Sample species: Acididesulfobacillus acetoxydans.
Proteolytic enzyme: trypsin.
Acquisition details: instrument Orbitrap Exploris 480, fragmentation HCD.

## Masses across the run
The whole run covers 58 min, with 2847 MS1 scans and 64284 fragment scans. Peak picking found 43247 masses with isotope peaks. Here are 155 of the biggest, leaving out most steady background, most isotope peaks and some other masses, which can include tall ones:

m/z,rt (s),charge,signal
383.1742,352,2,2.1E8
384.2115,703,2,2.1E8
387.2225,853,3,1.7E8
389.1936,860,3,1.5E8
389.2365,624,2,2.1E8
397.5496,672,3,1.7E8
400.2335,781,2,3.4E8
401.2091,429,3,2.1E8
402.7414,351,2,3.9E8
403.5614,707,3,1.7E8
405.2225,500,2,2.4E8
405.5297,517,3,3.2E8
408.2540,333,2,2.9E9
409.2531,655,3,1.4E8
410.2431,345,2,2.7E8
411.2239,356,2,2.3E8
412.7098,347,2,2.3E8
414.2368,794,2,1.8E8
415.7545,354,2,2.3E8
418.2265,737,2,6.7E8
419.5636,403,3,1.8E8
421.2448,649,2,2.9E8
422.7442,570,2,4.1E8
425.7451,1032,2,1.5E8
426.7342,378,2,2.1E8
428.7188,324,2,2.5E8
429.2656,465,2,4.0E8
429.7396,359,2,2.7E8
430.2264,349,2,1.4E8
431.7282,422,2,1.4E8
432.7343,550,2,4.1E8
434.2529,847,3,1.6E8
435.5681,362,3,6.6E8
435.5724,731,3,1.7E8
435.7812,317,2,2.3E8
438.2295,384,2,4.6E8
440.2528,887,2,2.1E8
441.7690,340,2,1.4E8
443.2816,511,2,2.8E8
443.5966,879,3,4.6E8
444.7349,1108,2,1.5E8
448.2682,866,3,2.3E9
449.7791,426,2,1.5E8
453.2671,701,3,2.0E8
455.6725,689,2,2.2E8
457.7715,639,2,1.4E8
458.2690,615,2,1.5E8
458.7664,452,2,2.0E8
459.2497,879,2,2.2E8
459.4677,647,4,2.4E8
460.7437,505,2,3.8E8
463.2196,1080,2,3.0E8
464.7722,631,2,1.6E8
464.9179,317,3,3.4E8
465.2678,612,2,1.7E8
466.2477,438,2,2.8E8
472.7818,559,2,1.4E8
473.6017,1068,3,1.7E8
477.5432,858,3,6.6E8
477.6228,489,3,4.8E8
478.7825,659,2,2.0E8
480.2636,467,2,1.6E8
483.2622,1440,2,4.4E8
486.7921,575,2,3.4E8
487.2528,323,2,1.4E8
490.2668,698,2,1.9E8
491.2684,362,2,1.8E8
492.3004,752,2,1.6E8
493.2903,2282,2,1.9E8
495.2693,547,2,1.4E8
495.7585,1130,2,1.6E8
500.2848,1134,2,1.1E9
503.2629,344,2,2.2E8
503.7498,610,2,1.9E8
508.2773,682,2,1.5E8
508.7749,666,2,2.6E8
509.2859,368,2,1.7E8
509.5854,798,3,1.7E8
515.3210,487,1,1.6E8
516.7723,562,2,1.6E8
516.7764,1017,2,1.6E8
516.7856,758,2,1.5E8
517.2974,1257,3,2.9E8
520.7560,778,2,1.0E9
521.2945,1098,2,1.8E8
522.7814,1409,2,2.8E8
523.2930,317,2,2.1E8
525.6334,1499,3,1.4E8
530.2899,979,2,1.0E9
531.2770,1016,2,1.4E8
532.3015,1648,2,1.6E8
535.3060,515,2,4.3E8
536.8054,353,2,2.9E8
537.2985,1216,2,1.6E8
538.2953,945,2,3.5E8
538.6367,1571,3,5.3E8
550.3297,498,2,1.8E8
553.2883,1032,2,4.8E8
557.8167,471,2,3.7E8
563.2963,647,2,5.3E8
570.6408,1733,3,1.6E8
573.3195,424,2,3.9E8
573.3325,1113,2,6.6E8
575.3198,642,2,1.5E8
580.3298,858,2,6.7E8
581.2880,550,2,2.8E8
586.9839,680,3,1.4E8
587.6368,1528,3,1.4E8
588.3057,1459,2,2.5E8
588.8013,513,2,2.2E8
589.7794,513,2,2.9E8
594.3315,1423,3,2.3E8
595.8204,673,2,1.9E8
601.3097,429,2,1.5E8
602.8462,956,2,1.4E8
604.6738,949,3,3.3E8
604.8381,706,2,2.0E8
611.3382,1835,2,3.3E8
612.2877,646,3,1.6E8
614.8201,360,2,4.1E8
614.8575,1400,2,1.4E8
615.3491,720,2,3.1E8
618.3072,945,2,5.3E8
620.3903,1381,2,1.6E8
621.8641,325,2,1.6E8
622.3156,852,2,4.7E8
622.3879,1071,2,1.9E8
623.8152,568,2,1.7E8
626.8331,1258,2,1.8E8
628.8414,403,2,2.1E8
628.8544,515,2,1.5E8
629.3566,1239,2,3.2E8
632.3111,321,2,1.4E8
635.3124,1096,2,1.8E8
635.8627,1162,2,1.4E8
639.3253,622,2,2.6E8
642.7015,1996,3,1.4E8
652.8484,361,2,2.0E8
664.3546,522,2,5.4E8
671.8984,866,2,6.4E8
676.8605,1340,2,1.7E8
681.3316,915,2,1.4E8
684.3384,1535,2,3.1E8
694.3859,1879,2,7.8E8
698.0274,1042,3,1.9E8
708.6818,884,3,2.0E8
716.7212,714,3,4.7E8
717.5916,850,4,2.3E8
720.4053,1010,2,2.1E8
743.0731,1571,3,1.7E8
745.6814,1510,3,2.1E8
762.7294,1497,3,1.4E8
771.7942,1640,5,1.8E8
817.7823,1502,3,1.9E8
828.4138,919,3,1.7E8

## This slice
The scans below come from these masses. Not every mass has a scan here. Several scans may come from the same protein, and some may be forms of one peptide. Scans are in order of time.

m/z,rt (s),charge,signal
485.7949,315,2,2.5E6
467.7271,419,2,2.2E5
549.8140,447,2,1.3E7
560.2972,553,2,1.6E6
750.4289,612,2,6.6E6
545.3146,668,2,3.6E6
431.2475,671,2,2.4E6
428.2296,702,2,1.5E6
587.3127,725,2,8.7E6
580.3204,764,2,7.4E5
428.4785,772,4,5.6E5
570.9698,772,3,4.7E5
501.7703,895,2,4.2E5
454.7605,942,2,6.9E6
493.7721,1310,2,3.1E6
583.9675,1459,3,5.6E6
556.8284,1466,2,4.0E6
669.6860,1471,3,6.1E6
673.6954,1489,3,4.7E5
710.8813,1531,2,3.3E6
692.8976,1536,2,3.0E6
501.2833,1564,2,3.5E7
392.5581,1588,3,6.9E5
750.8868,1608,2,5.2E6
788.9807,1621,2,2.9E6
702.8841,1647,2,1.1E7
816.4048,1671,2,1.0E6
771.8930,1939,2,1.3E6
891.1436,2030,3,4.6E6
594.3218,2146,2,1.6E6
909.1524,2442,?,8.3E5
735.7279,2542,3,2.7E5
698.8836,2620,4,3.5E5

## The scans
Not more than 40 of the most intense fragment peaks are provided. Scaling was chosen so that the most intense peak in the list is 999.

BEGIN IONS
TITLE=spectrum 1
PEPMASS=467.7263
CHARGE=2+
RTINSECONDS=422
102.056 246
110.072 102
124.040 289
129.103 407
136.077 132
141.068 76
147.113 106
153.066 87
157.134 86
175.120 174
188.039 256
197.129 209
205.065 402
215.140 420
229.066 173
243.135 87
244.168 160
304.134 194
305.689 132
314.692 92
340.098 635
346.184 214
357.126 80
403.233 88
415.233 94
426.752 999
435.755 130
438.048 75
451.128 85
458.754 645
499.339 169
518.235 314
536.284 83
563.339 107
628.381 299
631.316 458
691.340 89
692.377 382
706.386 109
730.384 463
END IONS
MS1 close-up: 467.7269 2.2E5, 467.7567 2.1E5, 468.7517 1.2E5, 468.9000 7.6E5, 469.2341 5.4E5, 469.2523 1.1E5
Fragment ions: b2-CH4SO 141.068; y1 175.120; b2 205.065; b3 304.134; y3 346.184; y5 518.235; y6 631.316; y7 730.384
Match: GM(ox)VLGDNGR
Match confidence: very high, 99%

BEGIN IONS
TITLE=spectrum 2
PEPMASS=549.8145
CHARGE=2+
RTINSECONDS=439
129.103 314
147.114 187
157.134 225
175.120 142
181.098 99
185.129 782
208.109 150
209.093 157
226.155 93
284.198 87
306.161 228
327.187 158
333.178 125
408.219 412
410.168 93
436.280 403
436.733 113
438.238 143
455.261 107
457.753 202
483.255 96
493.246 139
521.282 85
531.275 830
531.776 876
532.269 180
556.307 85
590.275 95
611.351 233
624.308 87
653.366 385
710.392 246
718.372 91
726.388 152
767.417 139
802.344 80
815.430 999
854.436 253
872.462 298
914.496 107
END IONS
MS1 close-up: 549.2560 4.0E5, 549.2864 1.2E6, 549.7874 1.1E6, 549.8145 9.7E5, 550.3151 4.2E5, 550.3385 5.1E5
Fragment ions: a2 157.134; b2 185.129; b3 284.198; y3 333.178; y7^2 408.219; y8^2 457.753; int(PKQE) 483.255; y5 590.275; int(PKQEK) 611.351; y6 718.372; y7 815.430; y8 914.496
Match: LAVPKQEKDA
Match confidence: very high, 99%

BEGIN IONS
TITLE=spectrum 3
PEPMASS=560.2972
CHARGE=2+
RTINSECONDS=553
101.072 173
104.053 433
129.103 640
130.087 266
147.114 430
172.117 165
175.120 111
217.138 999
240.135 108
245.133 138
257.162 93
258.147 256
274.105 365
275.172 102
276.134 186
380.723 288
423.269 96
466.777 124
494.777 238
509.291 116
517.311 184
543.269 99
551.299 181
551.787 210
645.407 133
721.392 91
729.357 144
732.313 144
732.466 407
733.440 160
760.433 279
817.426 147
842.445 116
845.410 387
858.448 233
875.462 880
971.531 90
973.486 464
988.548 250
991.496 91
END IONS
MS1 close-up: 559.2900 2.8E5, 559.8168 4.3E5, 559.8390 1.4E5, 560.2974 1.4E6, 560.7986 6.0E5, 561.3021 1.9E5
Fragment ions: immonium Q 101.072; immonium M 104.053; y1-H2O 129.103; y1-NH3 130.087; y1 147.114; a2 217.138; b2 245.133; y2-H2O 257.162; y2-NH3 258.147; y2 275.172; y6^2 380.723; y8^2 494.777; p-H2O^2 551.299; p-NH3^2 551.787; y6 760.433; y7 875.462; b8 973.486; y8 988.548
Match: MLDSREIQK
Match confidence: very high, 99%

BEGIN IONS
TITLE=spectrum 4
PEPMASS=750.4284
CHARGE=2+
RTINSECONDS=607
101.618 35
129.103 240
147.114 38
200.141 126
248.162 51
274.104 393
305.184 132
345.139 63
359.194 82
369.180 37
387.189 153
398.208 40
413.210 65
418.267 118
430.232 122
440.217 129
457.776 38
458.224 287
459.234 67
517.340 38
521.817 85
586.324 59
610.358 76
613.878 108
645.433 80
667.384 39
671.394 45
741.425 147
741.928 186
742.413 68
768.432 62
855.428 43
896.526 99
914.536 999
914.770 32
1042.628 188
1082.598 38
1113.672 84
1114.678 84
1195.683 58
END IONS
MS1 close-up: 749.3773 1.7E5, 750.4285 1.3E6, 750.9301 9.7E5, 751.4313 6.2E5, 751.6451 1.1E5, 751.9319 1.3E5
Fragment ions: y1-H2O 129.103; y1 147.114; int(AK) 200.141; y2 248.162; b3 274.104; y3 305.184; a4 359.194; b4-H2O 369.180; b4 387.189; int(KPGD) 398.208; y4 418.267; a5 430.232; b5-H2O 440.217; y9^2 457.776; b5 458.224; y5 517.340; y10^2 521.817; b6 586.324; int(PGDKVL) 610.358; y12^2 613.878; y6 645.433; y13^2 671.394; p-H2O^2 741.425; p-NH3^2 741.928; b9 855.428; y9-H2O 896.526; y9 914.536; y10 1042.628; b11 1082.598; y11 1113.672; y11+i 1114.678; b12 1195.683
Match: TGDLAKPGDKVLGTK
Match confidence: very high, 99%

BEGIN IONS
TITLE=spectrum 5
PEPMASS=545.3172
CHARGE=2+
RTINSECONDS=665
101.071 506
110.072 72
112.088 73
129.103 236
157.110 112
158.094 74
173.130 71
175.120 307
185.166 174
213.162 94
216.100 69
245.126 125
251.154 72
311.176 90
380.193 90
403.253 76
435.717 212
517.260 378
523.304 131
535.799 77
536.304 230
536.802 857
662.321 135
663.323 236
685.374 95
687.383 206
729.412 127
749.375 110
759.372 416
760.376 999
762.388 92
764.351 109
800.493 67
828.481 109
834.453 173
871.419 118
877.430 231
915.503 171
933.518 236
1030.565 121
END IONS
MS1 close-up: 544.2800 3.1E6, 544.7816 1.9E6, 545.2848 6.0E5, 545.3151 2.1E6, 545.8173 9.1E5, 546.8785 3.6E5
Fragment ions: immonium Q 101.071; immonium R-NH3 112.088; y1-H2O 157.110; y1-NH3 158.094; y1 175.120; y2-NH3 245.126; b3 403.253; p-H2O^2 536.304; p-NH3^2 536.802; y6 687.383; b6 729.412; b7 828.481; y7 834.453; b8 915.503; y8 933.518
Match: RVFPTQVSR
Match confidence: very high, 99%

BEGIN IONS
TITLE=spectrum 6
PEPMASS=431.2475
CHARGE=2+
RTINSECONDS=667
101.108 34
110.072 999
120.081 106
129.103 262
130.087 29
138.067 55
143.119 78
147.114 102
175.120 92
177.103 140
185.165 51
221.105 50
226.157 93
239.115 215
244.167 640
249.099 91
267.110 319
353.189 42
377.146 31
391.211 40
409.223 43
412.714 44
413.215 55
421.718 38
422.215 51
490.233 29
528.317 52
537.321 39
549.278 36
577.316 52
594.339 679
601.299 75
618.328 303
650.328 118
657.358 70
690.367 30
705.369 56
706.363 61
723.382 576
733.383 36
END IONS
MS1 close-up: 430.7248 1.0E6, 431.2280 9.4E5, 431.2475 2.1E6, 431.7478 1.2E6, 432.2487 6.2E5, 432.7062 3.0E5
Fragment ions: a1 101.108; immonium F 120.081; y1-H2O 129.103; y1-NH3 130.087; y1 147.114; y2-H2O 226.157; y2 244.167; int(NFD) 377.146; int(LNFD) 490.233; b5-NH3 601.299; b5 618.328; y6 733.383
Match: KLNFDPK
Match confidence: high, 90%

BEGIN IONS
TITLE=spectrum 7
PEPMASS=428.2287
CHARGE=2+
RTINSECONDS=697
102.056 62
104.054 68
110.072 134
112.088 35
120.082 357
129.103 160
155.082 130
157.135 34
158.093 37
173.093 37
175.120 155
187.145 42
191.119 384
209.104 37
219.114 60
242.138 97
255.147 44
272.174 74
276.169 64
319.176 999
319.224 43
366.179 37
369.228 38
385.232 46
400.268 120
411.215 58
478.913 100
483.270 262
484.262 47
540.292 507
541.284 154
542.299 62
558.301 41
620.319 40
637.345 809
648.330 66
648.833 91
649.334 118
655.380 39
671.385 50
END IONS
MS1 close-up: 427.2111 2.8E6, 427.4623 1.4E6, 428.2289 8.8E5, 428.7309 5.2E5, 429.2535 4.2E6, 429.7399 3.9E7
Fragment ions: immonium R-NH3 112.088; immonium F 120.082; int(PG) 155.082; y1-NH3 158.093; y1 175.120; a2 191.119; b2 219.114; y4^2 242.138; y2-NH3 255.147; y2 272.174; y6^2 319.176; int(PGPN) 366.179; y4 483.270; y5 540.292; y6-NH3 620.319; y6 637.345
Match: AFPGPNPR
Match confidence: very high, 99%

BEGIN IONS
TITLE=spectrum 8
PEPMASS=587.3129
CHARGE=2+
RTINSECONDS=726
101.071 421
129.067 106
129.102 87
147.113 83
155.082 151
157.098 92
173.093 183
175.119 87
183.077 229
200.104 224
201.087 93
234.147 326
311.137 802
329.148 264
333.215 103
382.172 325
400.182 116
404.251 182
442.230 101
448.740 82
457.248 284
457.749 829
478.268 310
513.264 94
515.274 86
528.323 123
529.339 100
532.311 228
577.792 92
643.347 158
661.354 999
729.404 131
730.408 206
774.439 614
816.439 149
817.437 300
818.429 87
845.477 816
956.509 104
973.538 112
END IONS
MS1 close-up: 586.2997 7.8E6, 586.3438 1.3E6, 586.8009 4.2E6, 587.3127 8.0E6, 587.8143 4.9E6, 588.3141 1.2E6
Fragment ions: immonium Q 101.071; y1-H2O 129.102; y1 147.113; a2 173.093; b2-H2O 183.077; int(AQ) 200.104; b2 201.087; y2 234.147; b3-H2O 311.137; b3 329.148; y3 333.215; b4-H2O 382.172; b4 400.182; y4 404.251; int(QAIE) 442.230; y9-H2O^2 478.268; b5 513.264; y5 532.311; y6-H2O 643.347; y6 661.354; y7 774.439; y8 845.477; y9-NH3 956.509; y9 973.538
Match: EAQAIEQAVSK
Match confidence: very high, 99%

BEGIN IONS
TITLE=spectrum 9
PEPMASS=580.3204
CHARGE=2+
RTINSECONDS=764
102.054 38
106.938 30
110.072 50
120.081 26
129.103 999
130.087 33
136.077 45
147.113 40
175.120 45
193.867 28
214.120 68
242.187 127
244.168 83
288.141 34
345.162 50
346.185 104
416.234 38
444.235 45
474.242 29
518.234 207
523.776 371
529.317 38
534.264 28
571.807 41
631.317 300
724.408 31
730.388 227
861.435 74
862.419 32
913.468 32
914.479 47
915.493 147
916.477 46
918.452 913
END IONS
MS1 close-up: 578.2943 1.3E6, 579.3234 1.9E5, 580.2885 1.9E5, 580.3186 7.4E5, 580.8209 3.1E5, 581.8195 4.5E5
Against scan 1, this peptide measures about 225.19 Da heavier. Recurring here: scan 1's y1, y3, y5, y6 and y7. Moved by the same mass: that scan's b3 to 529.317 (b5 here).
Fragment ions: y1 175.120; b2 242.187; int(GMV) 288.141; y3 346.185; int(KGMV) 416.234; y5 518.234; y10^2 523.776; b5 529.317; p-NH3^2 571.807; y6 631.317; y7 730.388; y8 861.435; y9 918.452
Match: LKGMVLGDNGR
Match confidence: very high, 99%

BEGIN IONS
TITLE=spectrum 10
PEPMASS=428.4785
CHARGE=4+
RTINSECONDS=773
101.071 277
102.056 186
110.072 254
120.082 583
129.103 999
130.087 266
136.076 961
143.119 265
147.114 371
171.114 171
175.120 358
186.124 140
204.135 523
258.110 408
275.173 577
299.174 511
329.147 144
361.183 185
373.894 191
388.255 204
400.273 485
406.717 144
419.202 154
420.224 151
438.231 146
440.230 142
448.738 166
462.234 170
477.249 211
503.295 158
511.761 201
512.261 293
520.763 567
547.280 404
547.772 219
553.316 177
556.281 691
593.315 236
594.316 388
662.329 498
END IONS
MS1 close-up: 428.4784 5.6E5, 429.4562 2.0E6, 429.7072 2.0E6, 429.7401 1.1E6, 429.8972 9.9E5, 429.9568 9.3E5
Fragment ions: immonium E 102.056; immonium H 110.072; y1-H2O 129.103; y1-NH3 130.087; immonium Y 136.076; int(GL-CO) 143.119; y1 147.114; int(GL) 171.114; b2 186.124; y2 204.135; y3 275.173; y4 388.255; b8-NH3^2 440.230; b8^2 448.738; b9^2 477.249; b10-H2O^2 511.761; y11^2 512.261; b10^2 520.763; b11-H2O^2 547.280; b11-NH3^2 547.772; b11^2 556.281; b13^2 662.329
Match: KGLYEPAHGSAPDIAGK
Match confidence: very high, 99%

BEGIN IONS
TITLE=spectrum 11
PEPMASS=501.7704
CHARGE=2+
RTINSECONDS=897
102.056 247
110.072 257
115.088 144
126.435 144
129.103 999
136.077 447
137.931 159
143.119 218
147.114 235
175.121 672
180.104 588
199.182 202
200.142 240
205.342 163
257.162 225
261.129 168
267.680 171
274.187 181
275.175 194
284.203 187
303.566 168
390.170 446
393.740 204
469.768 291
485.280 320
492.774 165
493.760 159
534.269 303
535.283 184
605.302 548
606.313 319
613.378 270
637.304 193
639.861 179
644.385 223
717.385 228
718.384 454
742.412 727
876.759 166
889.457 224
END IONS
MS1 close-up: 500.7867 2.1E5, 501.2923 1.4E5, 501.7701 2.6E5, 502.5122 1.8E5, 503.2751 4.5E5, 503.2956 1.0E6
Fragment ions: immonium E 102.056; y1 175.121; b2 261.129; b3 390.170; p-H2O^2 492.774; y5 613.378; y6 742.412; y7 889.457
Match: IM(ox)EIPVER
Match confidence: high, 95%

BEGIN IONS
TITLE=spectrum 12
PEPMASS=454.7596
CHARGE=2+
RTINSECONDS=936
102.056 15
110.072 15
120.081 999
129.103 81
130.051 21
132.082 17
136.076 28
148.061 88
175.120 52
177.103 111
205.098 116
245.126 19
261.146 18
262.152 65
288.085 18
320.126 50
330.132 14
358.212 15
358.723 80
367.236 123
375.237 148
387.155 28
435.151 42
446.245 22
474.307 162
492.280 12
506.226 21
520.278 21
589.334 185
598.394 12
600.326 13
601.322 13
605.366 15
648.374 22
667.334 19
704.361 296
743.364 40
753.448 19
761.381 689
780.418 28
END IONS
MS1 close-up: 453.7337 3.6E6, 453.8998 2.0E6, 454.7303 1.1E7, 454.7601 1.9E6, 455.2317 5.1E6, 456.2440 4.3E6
Fragment ions: immonium E 102.056; y1-H2O 130.051; immonium Y 136.076; y1 148.061; y2 261.146; p-NH3^2 446.245; b5 648.374; y5 667.334; y6 780.418
Match: KLKDYLE
Match confidence: high, 90%
Further peaks fit a co-eluting peptide: FGDDVISR (2+, m/z 454.73): y1 175.120; b2 205.098; y2 262.152; b3 320.126; y3 375.237; b4 435.151; y4 474.307; y5 589.334; y6 704.361; y7 761.381

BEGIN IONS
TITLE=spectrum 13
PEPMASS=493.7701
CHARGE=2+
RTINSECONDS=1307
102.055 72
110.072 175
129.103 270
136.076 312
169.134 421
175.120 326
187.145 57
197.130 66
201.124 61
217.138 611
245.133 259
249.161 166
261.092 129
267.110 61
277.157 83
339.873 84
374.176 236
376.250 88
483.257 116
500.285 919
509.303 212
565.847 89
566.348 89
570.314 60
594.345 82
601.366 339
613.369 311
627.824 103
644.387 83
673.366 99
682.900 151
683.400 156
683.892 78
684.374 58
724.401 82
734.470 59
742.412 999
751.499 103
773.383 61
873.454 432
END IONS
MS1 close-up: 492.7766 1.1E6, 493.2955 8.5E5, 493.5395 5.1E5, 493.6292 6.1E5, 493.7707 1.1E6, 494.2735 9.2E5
Compared with scan 11, the neutral mass is about 16.00 Da lighter. The peaks in common include that scan's y1, y5 and y6. Moved by the same mass: that scan's b2 to 245.133, b3 to 374.176, y7 to 873.454.
Fragment ions: immonium E 102.055; int(PV-CO) 169.134; y1 175.120; int(PV) 197.130; a2 217.138; b2 245.133; int(ME) 261.092; b3 374.176; y4-NH3 483.257; y4 500.285; y5 613.369; y6-H2O 724.401; y6 742.412; y7 873.454
Match: IMEIPVER
Match confidence: high, 90%

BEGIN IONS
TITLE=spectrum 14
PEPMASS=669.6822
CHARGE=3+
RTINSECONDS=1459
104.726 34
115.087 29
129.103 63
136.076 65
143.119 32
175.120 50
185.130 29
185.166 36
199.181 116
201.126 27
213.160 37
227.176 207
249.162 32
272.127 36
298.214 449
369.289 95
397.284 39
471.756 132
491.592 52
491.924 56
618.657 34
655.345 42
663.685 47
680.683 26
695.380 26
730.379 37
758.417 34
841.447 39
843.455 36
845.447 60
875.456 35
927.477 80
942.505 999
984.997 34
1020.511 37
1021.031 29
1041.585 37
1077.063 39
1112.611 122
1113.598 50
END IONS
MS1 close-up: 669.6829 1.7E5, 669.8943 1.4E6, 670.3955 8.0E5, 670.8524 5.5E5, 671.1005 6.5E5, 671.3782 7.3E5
Fragment ions: y1 175.120; p-H2O^3 663.685; b6 730.379; y15^2 875.456
Match: TRTLEEVGQEFGVTRER
Match confidence: low, 60%
Further peaks fit a co-eluting peptide: ILAVPSAAVNEVR (2+, m/z 669.89): b2 227.176; b3 298.214; b4 397.284; y7 758.417; y8 845.447; y9 942.505; y11 1112.611

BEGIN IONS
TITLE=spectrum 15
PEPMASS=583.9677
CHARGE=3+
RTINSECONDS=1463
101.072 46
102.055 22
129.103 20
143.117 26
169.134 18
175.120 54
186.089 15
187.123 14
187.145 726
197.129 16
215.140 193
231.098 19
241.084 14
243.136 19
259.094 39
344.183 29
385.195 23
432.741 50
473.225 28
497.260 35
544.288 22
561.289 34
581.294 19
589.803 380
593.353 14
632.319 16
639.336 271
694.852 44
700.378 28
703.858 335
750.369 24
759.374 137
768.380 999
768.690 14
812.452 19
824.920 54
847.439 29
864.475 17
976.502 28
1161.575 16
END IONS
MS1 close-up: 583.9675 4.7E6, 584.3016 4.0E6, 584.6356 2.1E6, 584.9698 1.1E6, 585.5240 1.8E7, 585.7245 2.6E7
Fragment ions: immonium Q 101.072; immonium E 102.055; y1 175.120; int(GQ) 186.089; a2 187.145; b2-H2O 197.129; b2 215.140; int(EE-CO) 231.098; int(EE-H2O) 241.084; int(LE) 243.136; int(EE) 259.094; b3 344.183; y7^2 432.741; b4 473.225; y8^2 497.260; y4-NH3 544.288; y9^2 561.289; y10-NH3^2 581.294; y10^2 589.803; y11^2 639.336; y12-H2O^2 694.852; y6-NH3 700.378; y12^2 703.858; y13-H2O^2 759.374; y13^2 768.380; y14^2 824.920; y7-NH3 847.439; y7 864.475; y10-NH3 1161.575
Match: TLEEVGQEFGVTRER
Match confidence: very high, 99%

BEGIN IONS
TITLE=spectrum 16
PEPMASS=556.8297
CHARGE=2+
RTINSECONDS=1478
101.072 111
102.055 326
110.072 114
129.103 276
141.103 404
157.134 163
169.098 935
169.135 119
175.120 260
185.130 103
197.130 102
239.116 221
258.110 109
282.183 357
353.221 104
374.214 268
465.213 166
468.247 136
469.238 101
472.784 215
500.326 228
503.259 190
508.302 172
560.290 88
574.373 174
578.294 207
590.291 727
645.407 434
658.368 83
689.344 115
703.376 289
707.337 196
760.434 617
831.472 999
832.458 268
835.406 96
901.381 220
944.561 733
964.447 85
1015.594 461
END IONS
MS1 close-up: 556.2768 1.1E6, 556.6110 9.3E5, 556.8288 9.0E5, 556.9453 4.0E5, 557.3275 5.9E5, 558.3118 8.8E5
Fragment ions: a2 141.103; int(AL-CO) 157.134; b2 169.098; y1 175.120; int(AL) 185.130; int(ADA) 258.110; b3 282.183; b4 353.221; b5 468.247; y9^2 472.784; y10^2 508.302; y5 574.373; y6 645.407; y7 760.434; y8 831.472; y9 944.561; y10 1015.594
Match: PALADASALKR
Match confidence: very high, 99%

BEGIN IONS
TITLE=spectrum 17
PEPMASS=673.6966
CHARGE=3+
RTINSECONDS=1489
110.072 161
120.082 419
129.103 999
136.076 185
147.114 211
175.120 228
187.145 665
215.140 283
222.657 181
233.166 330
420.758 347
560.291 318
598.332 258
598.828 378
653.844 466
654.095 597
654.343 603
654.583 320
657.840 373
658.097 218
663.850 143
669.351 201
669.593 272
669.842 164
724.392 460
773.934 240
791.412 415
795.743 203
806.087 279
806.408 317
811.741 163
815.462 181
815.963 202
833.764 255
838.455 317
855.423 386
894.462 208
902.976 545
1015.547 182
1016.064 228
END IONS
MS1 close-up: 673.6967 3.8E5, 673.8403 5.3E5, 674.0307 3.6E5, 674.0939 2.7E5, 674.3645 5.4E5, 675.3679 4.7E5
Compared with scan 15, this peptide measures about 269.19 Da heavier. The peaks in common include that scan's b2 and y1. Shifted by that mass, divided by the ion's charge: scan 15's y10^2 to 724.392 (y12^2 here), y11^2 to 773.934 (y13^2 here), y12^2 to 838.455 (y14^2 here), y13^2 to 902.976 (y15^2 here).
Fragment ions: immonium F 120.082; y1 175.120; a2 187.145; b2 215.140; y3^2 222.657; y12^2 724.392; y13^2 773.934; y14^2 838.455; y15-NH3^2 894.462; y15^2 902.976
Match: TLEEVGQEFGVTRERIR
Match confidence: high, 90%

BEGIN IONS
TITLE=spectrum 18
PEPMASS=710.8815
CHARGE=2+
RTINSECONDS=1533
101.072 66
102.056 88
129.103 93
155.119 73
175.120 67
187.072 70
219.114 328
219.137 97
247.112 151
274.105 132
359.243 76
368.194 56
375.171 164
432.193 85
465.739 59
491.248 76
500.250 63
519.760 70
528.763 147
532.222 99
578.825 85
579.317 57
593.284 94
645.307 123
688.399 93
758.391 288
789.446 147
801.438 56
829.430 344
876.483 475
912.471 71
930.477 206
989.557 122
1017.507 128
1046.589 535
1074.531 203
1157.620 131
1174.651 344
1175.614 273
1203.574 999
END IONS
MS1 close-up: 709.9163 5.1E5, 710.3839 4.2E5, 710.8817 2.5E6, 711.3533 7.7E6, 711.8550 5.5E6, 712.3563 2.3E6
Fragment ions: immonium Q 101.072; y1 175.120; int(DA) 187.072; a2 219.114; b2 247.112; y3 359.243; b4-CH4SO 368.194; b3 375.171; b4 432.193; y11-H2O^2 578.825; y11-NH3^2 579.317; y6 688.399; y7 789.446; y8 876.483; y10 1046.589; y11-NH3 1157.620; y11 1174.651
Match: M(ox)VQGLSTTIDAIR
Match confidence: very high, 99%
Further peaks fit a co-eluting peptide: MREDLLATSGELS (2+, m/z 711.35): y2 219.137; b4 532.222; y6 593.284; b5 645.307; b6 758.391; b7 829.430; b8 930.477; b9 1017.507; b10 1074.531; b11 1203.574

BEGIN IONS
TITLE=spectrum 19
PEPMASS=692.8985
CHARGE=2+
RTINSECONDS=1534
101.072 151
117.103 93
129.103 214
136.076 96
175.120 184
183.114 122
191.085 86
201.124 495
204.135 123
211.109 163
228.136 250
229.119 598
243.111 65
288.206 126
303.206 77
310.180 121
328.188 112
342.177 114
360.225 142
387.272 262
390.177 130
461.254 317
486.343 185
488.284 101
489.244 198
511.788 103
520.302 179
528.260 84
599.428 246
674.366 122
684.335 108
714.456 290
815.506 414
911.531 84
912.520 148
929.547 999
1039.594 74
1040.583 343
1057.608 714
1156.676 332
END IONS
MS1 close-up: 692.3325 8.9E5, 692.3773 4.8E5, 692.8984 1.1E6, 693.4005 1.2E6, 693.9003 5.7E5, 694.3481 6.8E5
Fragment ions: immonium Q 101.072; y1 175.120; a2 201.124; b2-H2O 211.109; int(VQ) 228.136; b2 229.119; int(QN) 243.111; y2 288.206; b3-H2O 310.180; b3 328.188; int(VQN) 342.177; y3 387.272; y4 486.343; y9-H2O^2 520.302; y5 599.428; y6 714.456; y7 815.506; y8-H2O 911.531; y8-NH3 912.520; y8 929.547; y9-H2O 1039.594; y9-NH3 1040.583; y9 1057.608; y10 1156.676
Match: EVVQNTDLVVLR
Match confidence: very high, 99%

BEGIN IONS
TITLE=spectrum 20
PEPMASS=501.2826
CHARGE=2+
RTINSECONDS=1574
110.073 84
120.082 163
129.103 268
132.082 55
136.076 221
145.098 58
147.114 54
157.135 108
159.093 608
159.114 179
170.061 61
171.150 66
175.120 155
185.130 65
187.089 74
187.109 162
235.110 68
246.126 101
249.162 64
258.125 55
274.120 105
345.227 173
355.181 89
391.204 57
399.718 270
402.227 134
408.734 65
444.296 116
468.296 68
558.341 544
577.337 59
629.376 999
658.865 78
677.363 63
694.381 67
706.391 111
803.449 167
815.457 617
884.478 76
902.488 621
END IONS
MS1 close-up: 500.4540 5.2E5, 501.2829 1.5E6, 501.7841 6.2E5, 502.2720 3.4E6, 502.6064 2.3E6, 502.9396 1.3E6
Fragment ions: immonium W 159.093; a2 159.114; y1 175.120; b2 187.109; int(SW-CO) 246.126; int(WA) 258.125; int(SW) 274.120; y3 345.227; b3-H2O 355.181; y7-NH3^2 399.718; y4 444.296; y5 558.341; y6 629.376; y7 815.457; y8-H2O 884.478; y8 902.488
Match: VSWANVGLR
Match confidence: very high, 99%

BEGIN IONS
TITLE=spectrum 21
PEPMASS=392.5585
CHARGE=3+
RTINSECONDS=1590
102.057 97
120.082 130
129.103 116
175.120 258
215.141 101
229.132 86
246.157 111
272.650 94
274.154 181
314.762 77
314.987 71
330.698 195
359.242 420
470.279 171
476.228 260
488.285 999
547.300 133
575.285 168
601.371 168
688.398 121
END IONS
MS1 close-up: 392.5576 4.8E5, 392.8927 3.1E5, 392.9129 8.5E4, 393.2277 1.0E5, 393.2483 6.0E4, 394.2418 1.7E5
Fragment ions: immonium E 102.057; immonium F 120.082; y1 175.120; y2-NH3 229.132; y2 246.157; y3 359.242; y4-H2O 470.279; b4 476.228; y4 488.285; y5 601.371
Match: GFRDVLEIAR
Match confidence: very high, 99%

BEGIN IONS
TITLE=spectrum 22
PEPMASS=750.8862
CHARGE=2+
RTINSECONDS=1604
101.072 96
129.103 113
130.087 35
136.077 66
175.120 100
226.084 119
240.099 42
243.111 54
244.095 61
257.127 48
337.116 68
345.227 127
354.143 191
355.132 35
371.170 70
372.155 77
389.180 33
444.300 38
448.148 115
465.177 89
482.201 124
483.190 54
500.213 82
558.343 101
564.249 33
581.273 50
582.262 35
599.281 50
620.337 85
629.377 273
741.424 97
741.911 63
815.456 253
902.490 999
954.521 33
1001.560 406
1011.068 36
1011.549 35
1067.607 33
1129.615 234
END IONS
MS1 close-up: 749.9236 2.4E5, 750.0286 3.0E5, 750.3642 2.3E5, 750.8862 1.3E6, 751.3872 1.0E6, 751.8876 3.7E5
Relative to scan 20, this peptide measures about 499.21 Da heavier. Shared peaks include scan 20's y1, y3, y4, y5, y6, y7 and y8.
Fragment ions: immonium Q 101.072; y1 175.120; b2-H2O 226.084; int(NQ) 243.111; b2 244.095; int(QQ) 257.127; y3 345.227; b3-H2O 354.143; b3-NH3 355.132; int(NQQ) 371.170; b3 372.155; y4 444.300; b4-H2O 482.201; b4-NH3 483.190; b4 500.213; y5 558.343; b5-H2O 581.273; b5 599.281; y11-H2O^2 620.337; y6 629.377; y7 815.456; y8 902.490; y9 1001.560; y10 1129.615
Match: ENQQVSWANVGLR
Match confidence: very high, 99%

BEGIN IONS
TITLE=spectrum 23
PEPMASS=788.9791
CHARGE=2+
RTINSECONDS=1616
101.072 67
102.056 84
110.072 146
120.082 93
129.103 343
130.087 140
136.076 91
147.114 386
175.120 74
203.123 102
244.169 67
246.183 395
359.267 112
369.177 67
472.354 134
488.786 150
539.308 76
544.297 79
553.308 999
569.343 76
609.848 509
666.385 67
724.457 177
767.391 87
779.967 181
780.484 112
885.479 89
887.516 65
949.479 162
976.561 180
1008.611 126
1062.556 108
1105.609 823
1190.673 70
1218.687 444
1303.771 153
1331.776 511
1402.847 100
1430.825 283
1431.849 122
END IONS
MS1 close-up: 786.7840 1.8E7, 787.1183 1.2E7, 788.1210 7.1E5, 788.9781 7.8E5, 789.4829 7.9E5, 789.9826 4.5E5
Fragment ions: a1 102.056; y1-H2O 129.103; y1-NH3 130.087; y1 147.114; y2 246.183; y3 359.267; int(PAAE) 369.177; y4 472.354; b10^2 488.786; b11-H2O^2 544.297; b11^2 553.308; b5 569.343; b12^2 609.848; y14^2 724.457; p-H2O^2 779.967; b9-H2O 887.516; b10 976.561; y10 1008.611; b11 1105.609; b12 1218.687; b13 1331.776
Match: ELGLRPAPAAELLVK
Match confidence: very high, 99%

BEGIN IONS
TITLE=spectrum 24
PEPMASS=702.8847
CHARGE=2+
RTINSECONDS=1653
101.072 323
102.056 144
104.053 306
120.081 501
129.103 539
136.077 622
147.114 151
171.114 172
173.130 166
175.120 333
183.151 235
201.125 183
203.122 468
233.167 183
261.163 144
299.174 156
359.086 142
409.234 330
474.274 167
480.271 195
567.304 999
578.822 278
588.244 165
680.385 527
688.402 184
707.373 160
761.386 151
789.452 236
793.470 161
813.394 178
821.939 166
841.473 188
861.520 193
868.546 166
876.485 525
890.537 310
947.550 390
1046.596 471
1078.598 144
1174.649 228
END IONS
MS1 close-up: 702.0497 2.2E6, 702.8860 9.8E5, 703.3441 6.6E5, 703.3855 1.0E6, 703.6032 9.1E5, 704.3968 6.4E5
Compared with scan 18, the neutral mass is about 15.99 Da lighter. Recurring here: scan 18's y1, y6, y7, y8, y10 and y11.
Fragment ions: immonium Q 101.072; immonium M 104.053; y1 175.120; a2 203.122; int(QGL) 299.174; y4 474.274; y11-H2O^2 578.822; y6 688.402; y7 789.452; y8 876.485; y10 1046.596; y11 1174.649
Match: MVQGLSTTIDAIR
Match confidence: very high, 99%
Further peaks fit a co-eluting peptide: LGNGMDPESEMGPLISAPHR (3+, m/z 703.34): b2 171.114; y3 409.234; y4 480.271; y5 567.304; y6 680.385; y7 793.470; y9 947.550; y10 1078.598

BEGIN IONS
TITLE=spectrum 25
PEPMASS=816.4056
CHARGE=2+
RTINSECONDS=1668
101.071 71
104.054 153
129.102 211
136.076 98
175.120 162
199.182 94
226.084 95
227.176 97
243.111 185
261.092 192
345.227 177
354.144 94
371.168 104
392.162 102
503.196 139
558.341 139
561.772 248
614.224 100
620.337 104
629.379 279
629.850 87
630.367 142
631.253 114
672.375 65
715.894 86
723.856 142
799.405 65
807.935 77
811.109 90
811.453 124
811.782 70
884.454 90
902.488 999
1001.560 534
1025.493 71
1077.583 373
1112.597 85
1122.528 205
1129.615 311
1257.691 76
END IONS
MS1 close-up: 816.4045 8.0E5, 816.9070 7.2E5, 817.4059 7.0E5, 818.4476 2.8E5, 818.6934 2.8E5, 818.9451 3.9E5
Against scan 22, the neutral mass is about 131.04 Da heavier. The peaks in common include scan 22's y1, y3, y5, y6, y8, y9 and y10. Moved by the same mass: scan 22's b3 to 503.196 (b4 here), b4 to 631.253 (b5 here).
Fragment ions: immonium Q 101.071; immonium M 104.054; y1 175.120; int(NQ) 243.111; b2 261.092; y3 345.227; int(NQQ) 371.168; b4 503.196; y5 558.341; b5-NH3 614.224; y11-H2O^2 620.337; y6 629.379; b5 631.253; y8 902.488; y9 1001.560; y10-NH3 1112.597; y10 1129.615; y11 1257.691
Match: MENQQVSWANVGLR
Match confidence: very high, 99%

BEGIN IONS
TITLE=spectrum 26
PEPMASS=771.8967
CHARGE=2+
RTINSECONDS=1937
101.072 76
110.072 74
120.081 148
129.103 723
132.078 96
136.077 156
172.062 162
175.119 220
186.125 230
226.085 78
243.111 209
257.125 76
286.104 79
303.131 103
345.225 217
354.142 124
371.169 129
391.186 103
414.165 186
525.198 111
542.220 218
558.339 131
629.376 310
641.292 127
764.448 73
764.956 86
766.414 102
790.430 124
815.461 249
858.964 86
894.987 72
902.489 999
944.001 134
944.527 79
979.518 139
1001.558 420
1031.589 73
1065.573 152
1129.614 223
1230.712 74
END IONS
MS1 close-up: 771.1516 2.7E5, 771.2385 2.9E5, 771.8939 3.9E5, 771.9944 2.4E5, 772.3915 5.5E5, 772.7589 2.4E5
Against scan 22, the neutral mass is about 42.02 Da heavier. Recurring here: that scan's y1, y3, y5, y6, y7, y8, y9 and y10. Moved by the same mass: scan 22's b3 to 414.165, b4 to 542.220, b5 to 641.292.
Fragment ions: immonium Q 101.072; b1 172.062; y1 175.119; int(NQ) 243.111; int(QQ) 257.125; b2 286.104; y3 345.225; int(NQQ) 371.169; b3 414.165; b4-NH3 525.198; b4 542.220; y5 558.339; y6 629.376; b5 641.292; y7 815.461; y8 902.489; y9 1001.558; y10 1129.614
Match: (ac)-ENQQVSWANVGLR
Match confidence: high, 90%

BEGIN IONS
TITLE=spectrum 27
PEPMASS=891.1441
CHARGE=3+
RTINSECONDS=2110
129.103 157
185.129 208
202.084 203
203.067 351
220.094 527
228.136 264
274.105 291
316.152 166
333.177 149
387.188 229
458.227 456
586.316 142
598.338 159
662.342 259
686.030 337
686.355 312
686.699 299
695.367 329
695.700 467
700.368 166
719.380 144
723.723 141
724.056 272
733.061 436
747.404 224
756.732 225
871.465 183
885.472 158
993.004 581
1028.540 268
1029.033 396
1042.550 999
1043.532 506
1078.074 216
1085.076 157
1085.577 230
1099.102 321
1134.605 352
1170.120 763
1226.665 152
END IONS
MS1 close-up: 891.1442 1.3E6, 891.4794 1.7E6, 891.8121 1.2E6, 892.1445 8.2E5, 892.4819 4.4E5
Against scan 4, the neutral mass is about 1171.57 Da heavier. Recurring here: that scan's b3, b4, b5 and b6.
Fragment ions: int(LA) 185.129; y2-H2O 202.084; y2-NH3 203.067; y2 220.094; int(LN) 228.136; b3 274.105; y3-NH3 316.152; y3 333.177; b4 387.188; b5 458.227; b6 586.316; b12^2 598.338; b17^2 871.465; p-NH3^3 885.472; b20^2 993.004; b21^2 1042.550; b23^2 1134.605; b24^2 1170.120; b25^2 1226.665
Match: TGDLAKPGDKVLGTKEMGDAVLAALNS
Match confidence: high, 90%

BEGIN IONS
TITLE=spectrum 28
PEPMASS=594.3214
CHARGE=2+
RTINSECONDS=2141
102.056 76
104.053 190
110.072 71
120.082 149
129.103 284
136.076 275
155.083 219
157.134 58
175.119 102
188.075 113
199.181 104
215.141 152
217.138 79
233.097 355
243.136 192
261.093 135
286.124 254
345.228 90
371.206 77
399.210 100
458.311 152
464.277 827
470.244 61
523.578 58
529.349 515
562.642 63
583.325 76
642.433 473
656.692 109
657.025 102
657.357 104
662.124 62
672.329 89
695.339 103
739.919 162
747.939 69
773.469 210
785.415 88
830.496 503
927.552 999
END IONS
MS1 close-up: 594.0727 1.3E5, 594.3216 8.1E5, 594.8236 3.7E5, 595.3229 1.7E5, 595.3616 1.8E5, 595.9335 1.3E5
Fragment ions: immonium E 102.056; immonium M 104.053; int(PG) 155.083; y1 175.119; a2 233.097; b2 261.093; int(PGM) 286.124; y3 345.228; int(PGML) 399.210; y4 458.311; y9^2 464.277; int(PGMLA) 470.244; y5 529.349; y6 642.433; y7 773.469; y8 830.496; y9 927.552
Match: MEPGMLALLGR
Match confidence: very high, 99%

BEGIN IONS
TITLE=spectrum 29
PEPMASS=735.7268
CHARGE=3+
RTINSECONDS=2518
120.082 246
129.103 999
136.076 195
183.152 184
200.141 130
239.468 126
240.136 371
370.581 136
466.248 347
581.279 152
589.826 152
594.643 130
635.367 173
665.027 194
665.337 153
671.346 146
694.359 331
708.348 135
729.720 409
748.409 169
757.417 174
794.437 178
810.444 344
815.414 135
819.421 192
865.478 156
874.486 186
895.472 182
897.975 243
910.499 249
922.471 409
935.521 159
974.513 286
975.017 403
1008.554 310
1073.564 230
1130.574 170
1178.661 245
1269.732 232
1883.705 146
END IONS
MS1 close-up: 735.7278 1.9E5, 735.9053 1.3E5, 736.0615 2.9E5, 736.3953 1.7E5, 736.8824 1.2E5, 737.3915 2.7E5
Fragment ions: immonium Y 136.076; b2-H2O 240.136; y4 466.248; y5 581.279; y11^2 589.826; y6 694.359; p-H2O^3 729.720; y15^2 810.444; y16-H2O^2 865.478; y16^2 874.486; y18^2 974.513; y18^2+i 975.017; y9 1008.554; y11 1178.661
Match: EKEAQAIEQAVSKVLDAGYR
Match confidence: high, 90%

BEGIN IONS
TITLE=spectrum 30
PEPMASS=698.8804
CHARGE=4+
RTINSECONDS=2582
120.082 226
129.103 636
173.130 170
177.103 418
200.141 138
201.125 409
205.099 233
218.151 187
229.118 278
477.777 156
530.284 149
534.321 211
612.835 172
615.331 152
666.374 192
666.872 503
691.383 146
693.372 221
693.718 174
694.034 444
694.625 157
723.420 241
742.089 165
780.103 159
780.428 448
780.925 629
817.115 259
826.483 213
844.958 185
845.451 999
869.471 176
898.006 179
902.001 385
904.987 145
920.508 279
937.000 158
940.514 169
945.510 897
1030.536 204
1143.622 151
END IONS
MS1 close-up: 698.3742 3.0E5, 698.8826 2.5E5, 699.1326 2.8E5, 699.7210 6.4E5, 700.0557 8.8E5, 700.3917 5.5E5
Fragment ions: immonium F 120.082; a2 201.125; b2 229.118; y6 693.372; p-NH3^4 694.625; y16^2 898.006; b21-H2O^2 1143.622
Match: EVVQNTDLVVLRELTGGLYFGEKGR
Match confidence: low, 60%

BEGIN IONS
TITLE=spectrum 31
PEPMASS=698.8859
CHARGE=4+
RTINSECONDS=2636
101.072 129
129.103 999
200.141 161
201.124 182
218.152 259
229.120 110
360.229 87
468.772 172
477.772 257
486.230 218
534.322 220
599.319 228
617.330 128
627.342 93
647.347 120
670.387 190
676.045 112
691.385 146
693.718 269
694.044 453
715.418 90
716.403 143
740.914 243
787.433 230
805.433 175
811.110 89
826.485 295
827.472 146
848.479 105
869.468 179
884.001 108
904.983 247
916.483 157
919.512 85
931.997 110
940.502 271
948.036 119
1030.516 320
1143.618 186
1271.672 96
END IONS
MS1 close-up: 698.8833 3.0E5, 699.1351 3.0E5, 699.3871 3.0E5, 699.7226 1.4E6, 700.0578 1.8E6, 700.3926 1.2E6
Fragment ions: immonium Q 101.072; a2 201.124; b2 229.120; y3 360.229; y15^2 848.479; b16^2 884.001; b21-H2O^2 1143.618
Match: EVVQNTDLVVLRELTGGLYFGEKGR
Match confidence: low, 50%
Other possibilities: KVLADLAVHDAGAFTELVNLAKAQINA (very low, 5%)
Different peptides fit this precursor.
Further peaks fit a co-eluting peptide: RVDDLVKQLNEAVEQAAKA (3+, m/z 699.72): y2 218.152; b4 486.230; b5 599.319; y6 617.330; y8 787.433; y10 1030.516

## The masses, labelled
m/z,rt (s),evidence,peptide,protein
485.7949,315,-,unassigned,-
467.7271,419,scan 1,GM(ox)VLGDNGR,Uncharacterized protein (A0A8S0WXV8)
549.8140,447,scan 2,LAVPKQEKDA,Uncharacterized protein (A0A8S0WXV8)
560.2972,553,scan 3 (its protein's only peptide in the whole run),MLDSREIQK,fabZ (rests on one peptide)
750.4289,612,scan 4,TGDLAKPGDKVLGTK,leuB
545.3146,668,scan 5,RVFPTQVSR,Methyltransferase domain protein (A0A8S0WLH5)
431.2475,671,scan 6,KLNFDPK,Methyltransferase domain protein (A0A8S0WLH5)
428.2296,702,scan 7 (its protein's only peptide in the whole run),AFPGPNPR,"6-phosphogluconate dehydrogenase, decarboxylating (A0A8S0WVE7) (rests on one peptide)"
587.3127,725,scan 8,EAQAIEQAVSK,leuB
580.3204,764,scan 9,LKGMVLGDNGR,Uncharacterized protein (A0A8S0WXV8)
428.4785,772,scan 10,KGLYEPAHGSAPDIAGK,leuB
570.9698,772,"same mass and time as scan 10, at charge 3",KGLYEPAHGSAPDIAGK,leuB
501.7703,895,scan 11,IM(ox)EIPVER,sigA
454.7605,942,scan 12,KLKDYLE,sigA
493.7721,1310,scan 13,IMEIPVER,sigA
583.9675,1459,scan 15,TLEEVGQEFGVTRER,sigA
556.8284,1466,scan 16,PALADASALKR,leuB
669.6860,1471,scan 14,TRTLEEVGQEFGVTRER (uncertain),"sigA, if the peptide is right"
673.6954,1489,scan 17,TLEEVGQEFGVTRERIR,sigA
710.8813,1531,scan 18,M(ox)VQGLSTTIDAIR,Recombinase (A0A8S0X4Y4)
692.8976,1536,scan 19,EVVQNTDLVVLR,leuB
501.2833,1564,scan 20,VSWANVGLR,Recombinase (A0A8S0X4Y4)
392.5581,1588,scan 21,GFRDVLEIAR,Hydantoin utilization protein A (A0A8S0W2N5)
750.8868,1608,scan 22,ENQQVSWANVGLR,Recombinase (A0A8S0X4Y4)
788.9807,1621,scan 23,ELGLRPAPAAELLVK,Formylmethanofuran dehydrogenase subunit E (A0A8S0Y2V8)
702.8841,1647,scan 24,MVQGLSTTIDAIR,Recombinase (A0A8S0X4Y4)
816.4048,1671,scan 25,MENQQVSWANVGLR,Recombinase (A0A8S0X4Y4)
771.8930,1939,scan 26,(ac)-ENQQVSWANVGLR,Recombinase (A0A8S0X4Y4)
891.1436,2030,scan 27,TGDLAKPGDKVLGTKEMGDAVLAALNS,leuB
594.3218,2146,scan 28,MEPGMLALLGR,Methyltransferase domain protein (A0A8S0WLH5)
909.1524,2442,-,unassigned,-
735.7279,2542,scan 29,EKEAQAIEQAVSKVLDAGYR,leuB
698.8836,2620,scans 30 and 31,EVVQNTDLVVLRELTGGLYFGEKGR (uncertain),"leuB, if the peptide is right"

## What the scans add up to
- Scans 1, 2 and 9: 3 peptides of Uncharacterized protein (DEACI_1824, A0A8S0WXV8). These scans cover residues 75-85 and 95-104 of its 104 residues.
- Scans 4, 8, 10, 16, 19, 27 and 29: 7 peptides of 3-isopropylmalate dehydrogenase (leuB, A0A8S0W8A3). These scans cover residues 112-134, 269-285 and 308-354 of its 354 residues. Scans 30 and 31 may belong here too.
- Scans 5, 6 and 28: 3 peptides of Methyltransferase domain protein (DEACI_0410, A0A8S0WLH5). These scans cover residues 1-11, 123-129 and 275-283 of its 336 residues.
- Scans 11, 12, 13, 15 and 17: 4 peptides of RNA polymerase sigma factor SigA (sigA, A0A8S0Y4Z0). These scans cover residues 269-276, 355-371 and 389-395 of its 395 residues. Scan 14 may belong here too.
- Scans 18, 20, 22, 24, 25 and 26: 4 peptides of Recombinase (DEACI_1833, A0A8S0X4Y4). These scans cover residues 1-27 of its 116 residues.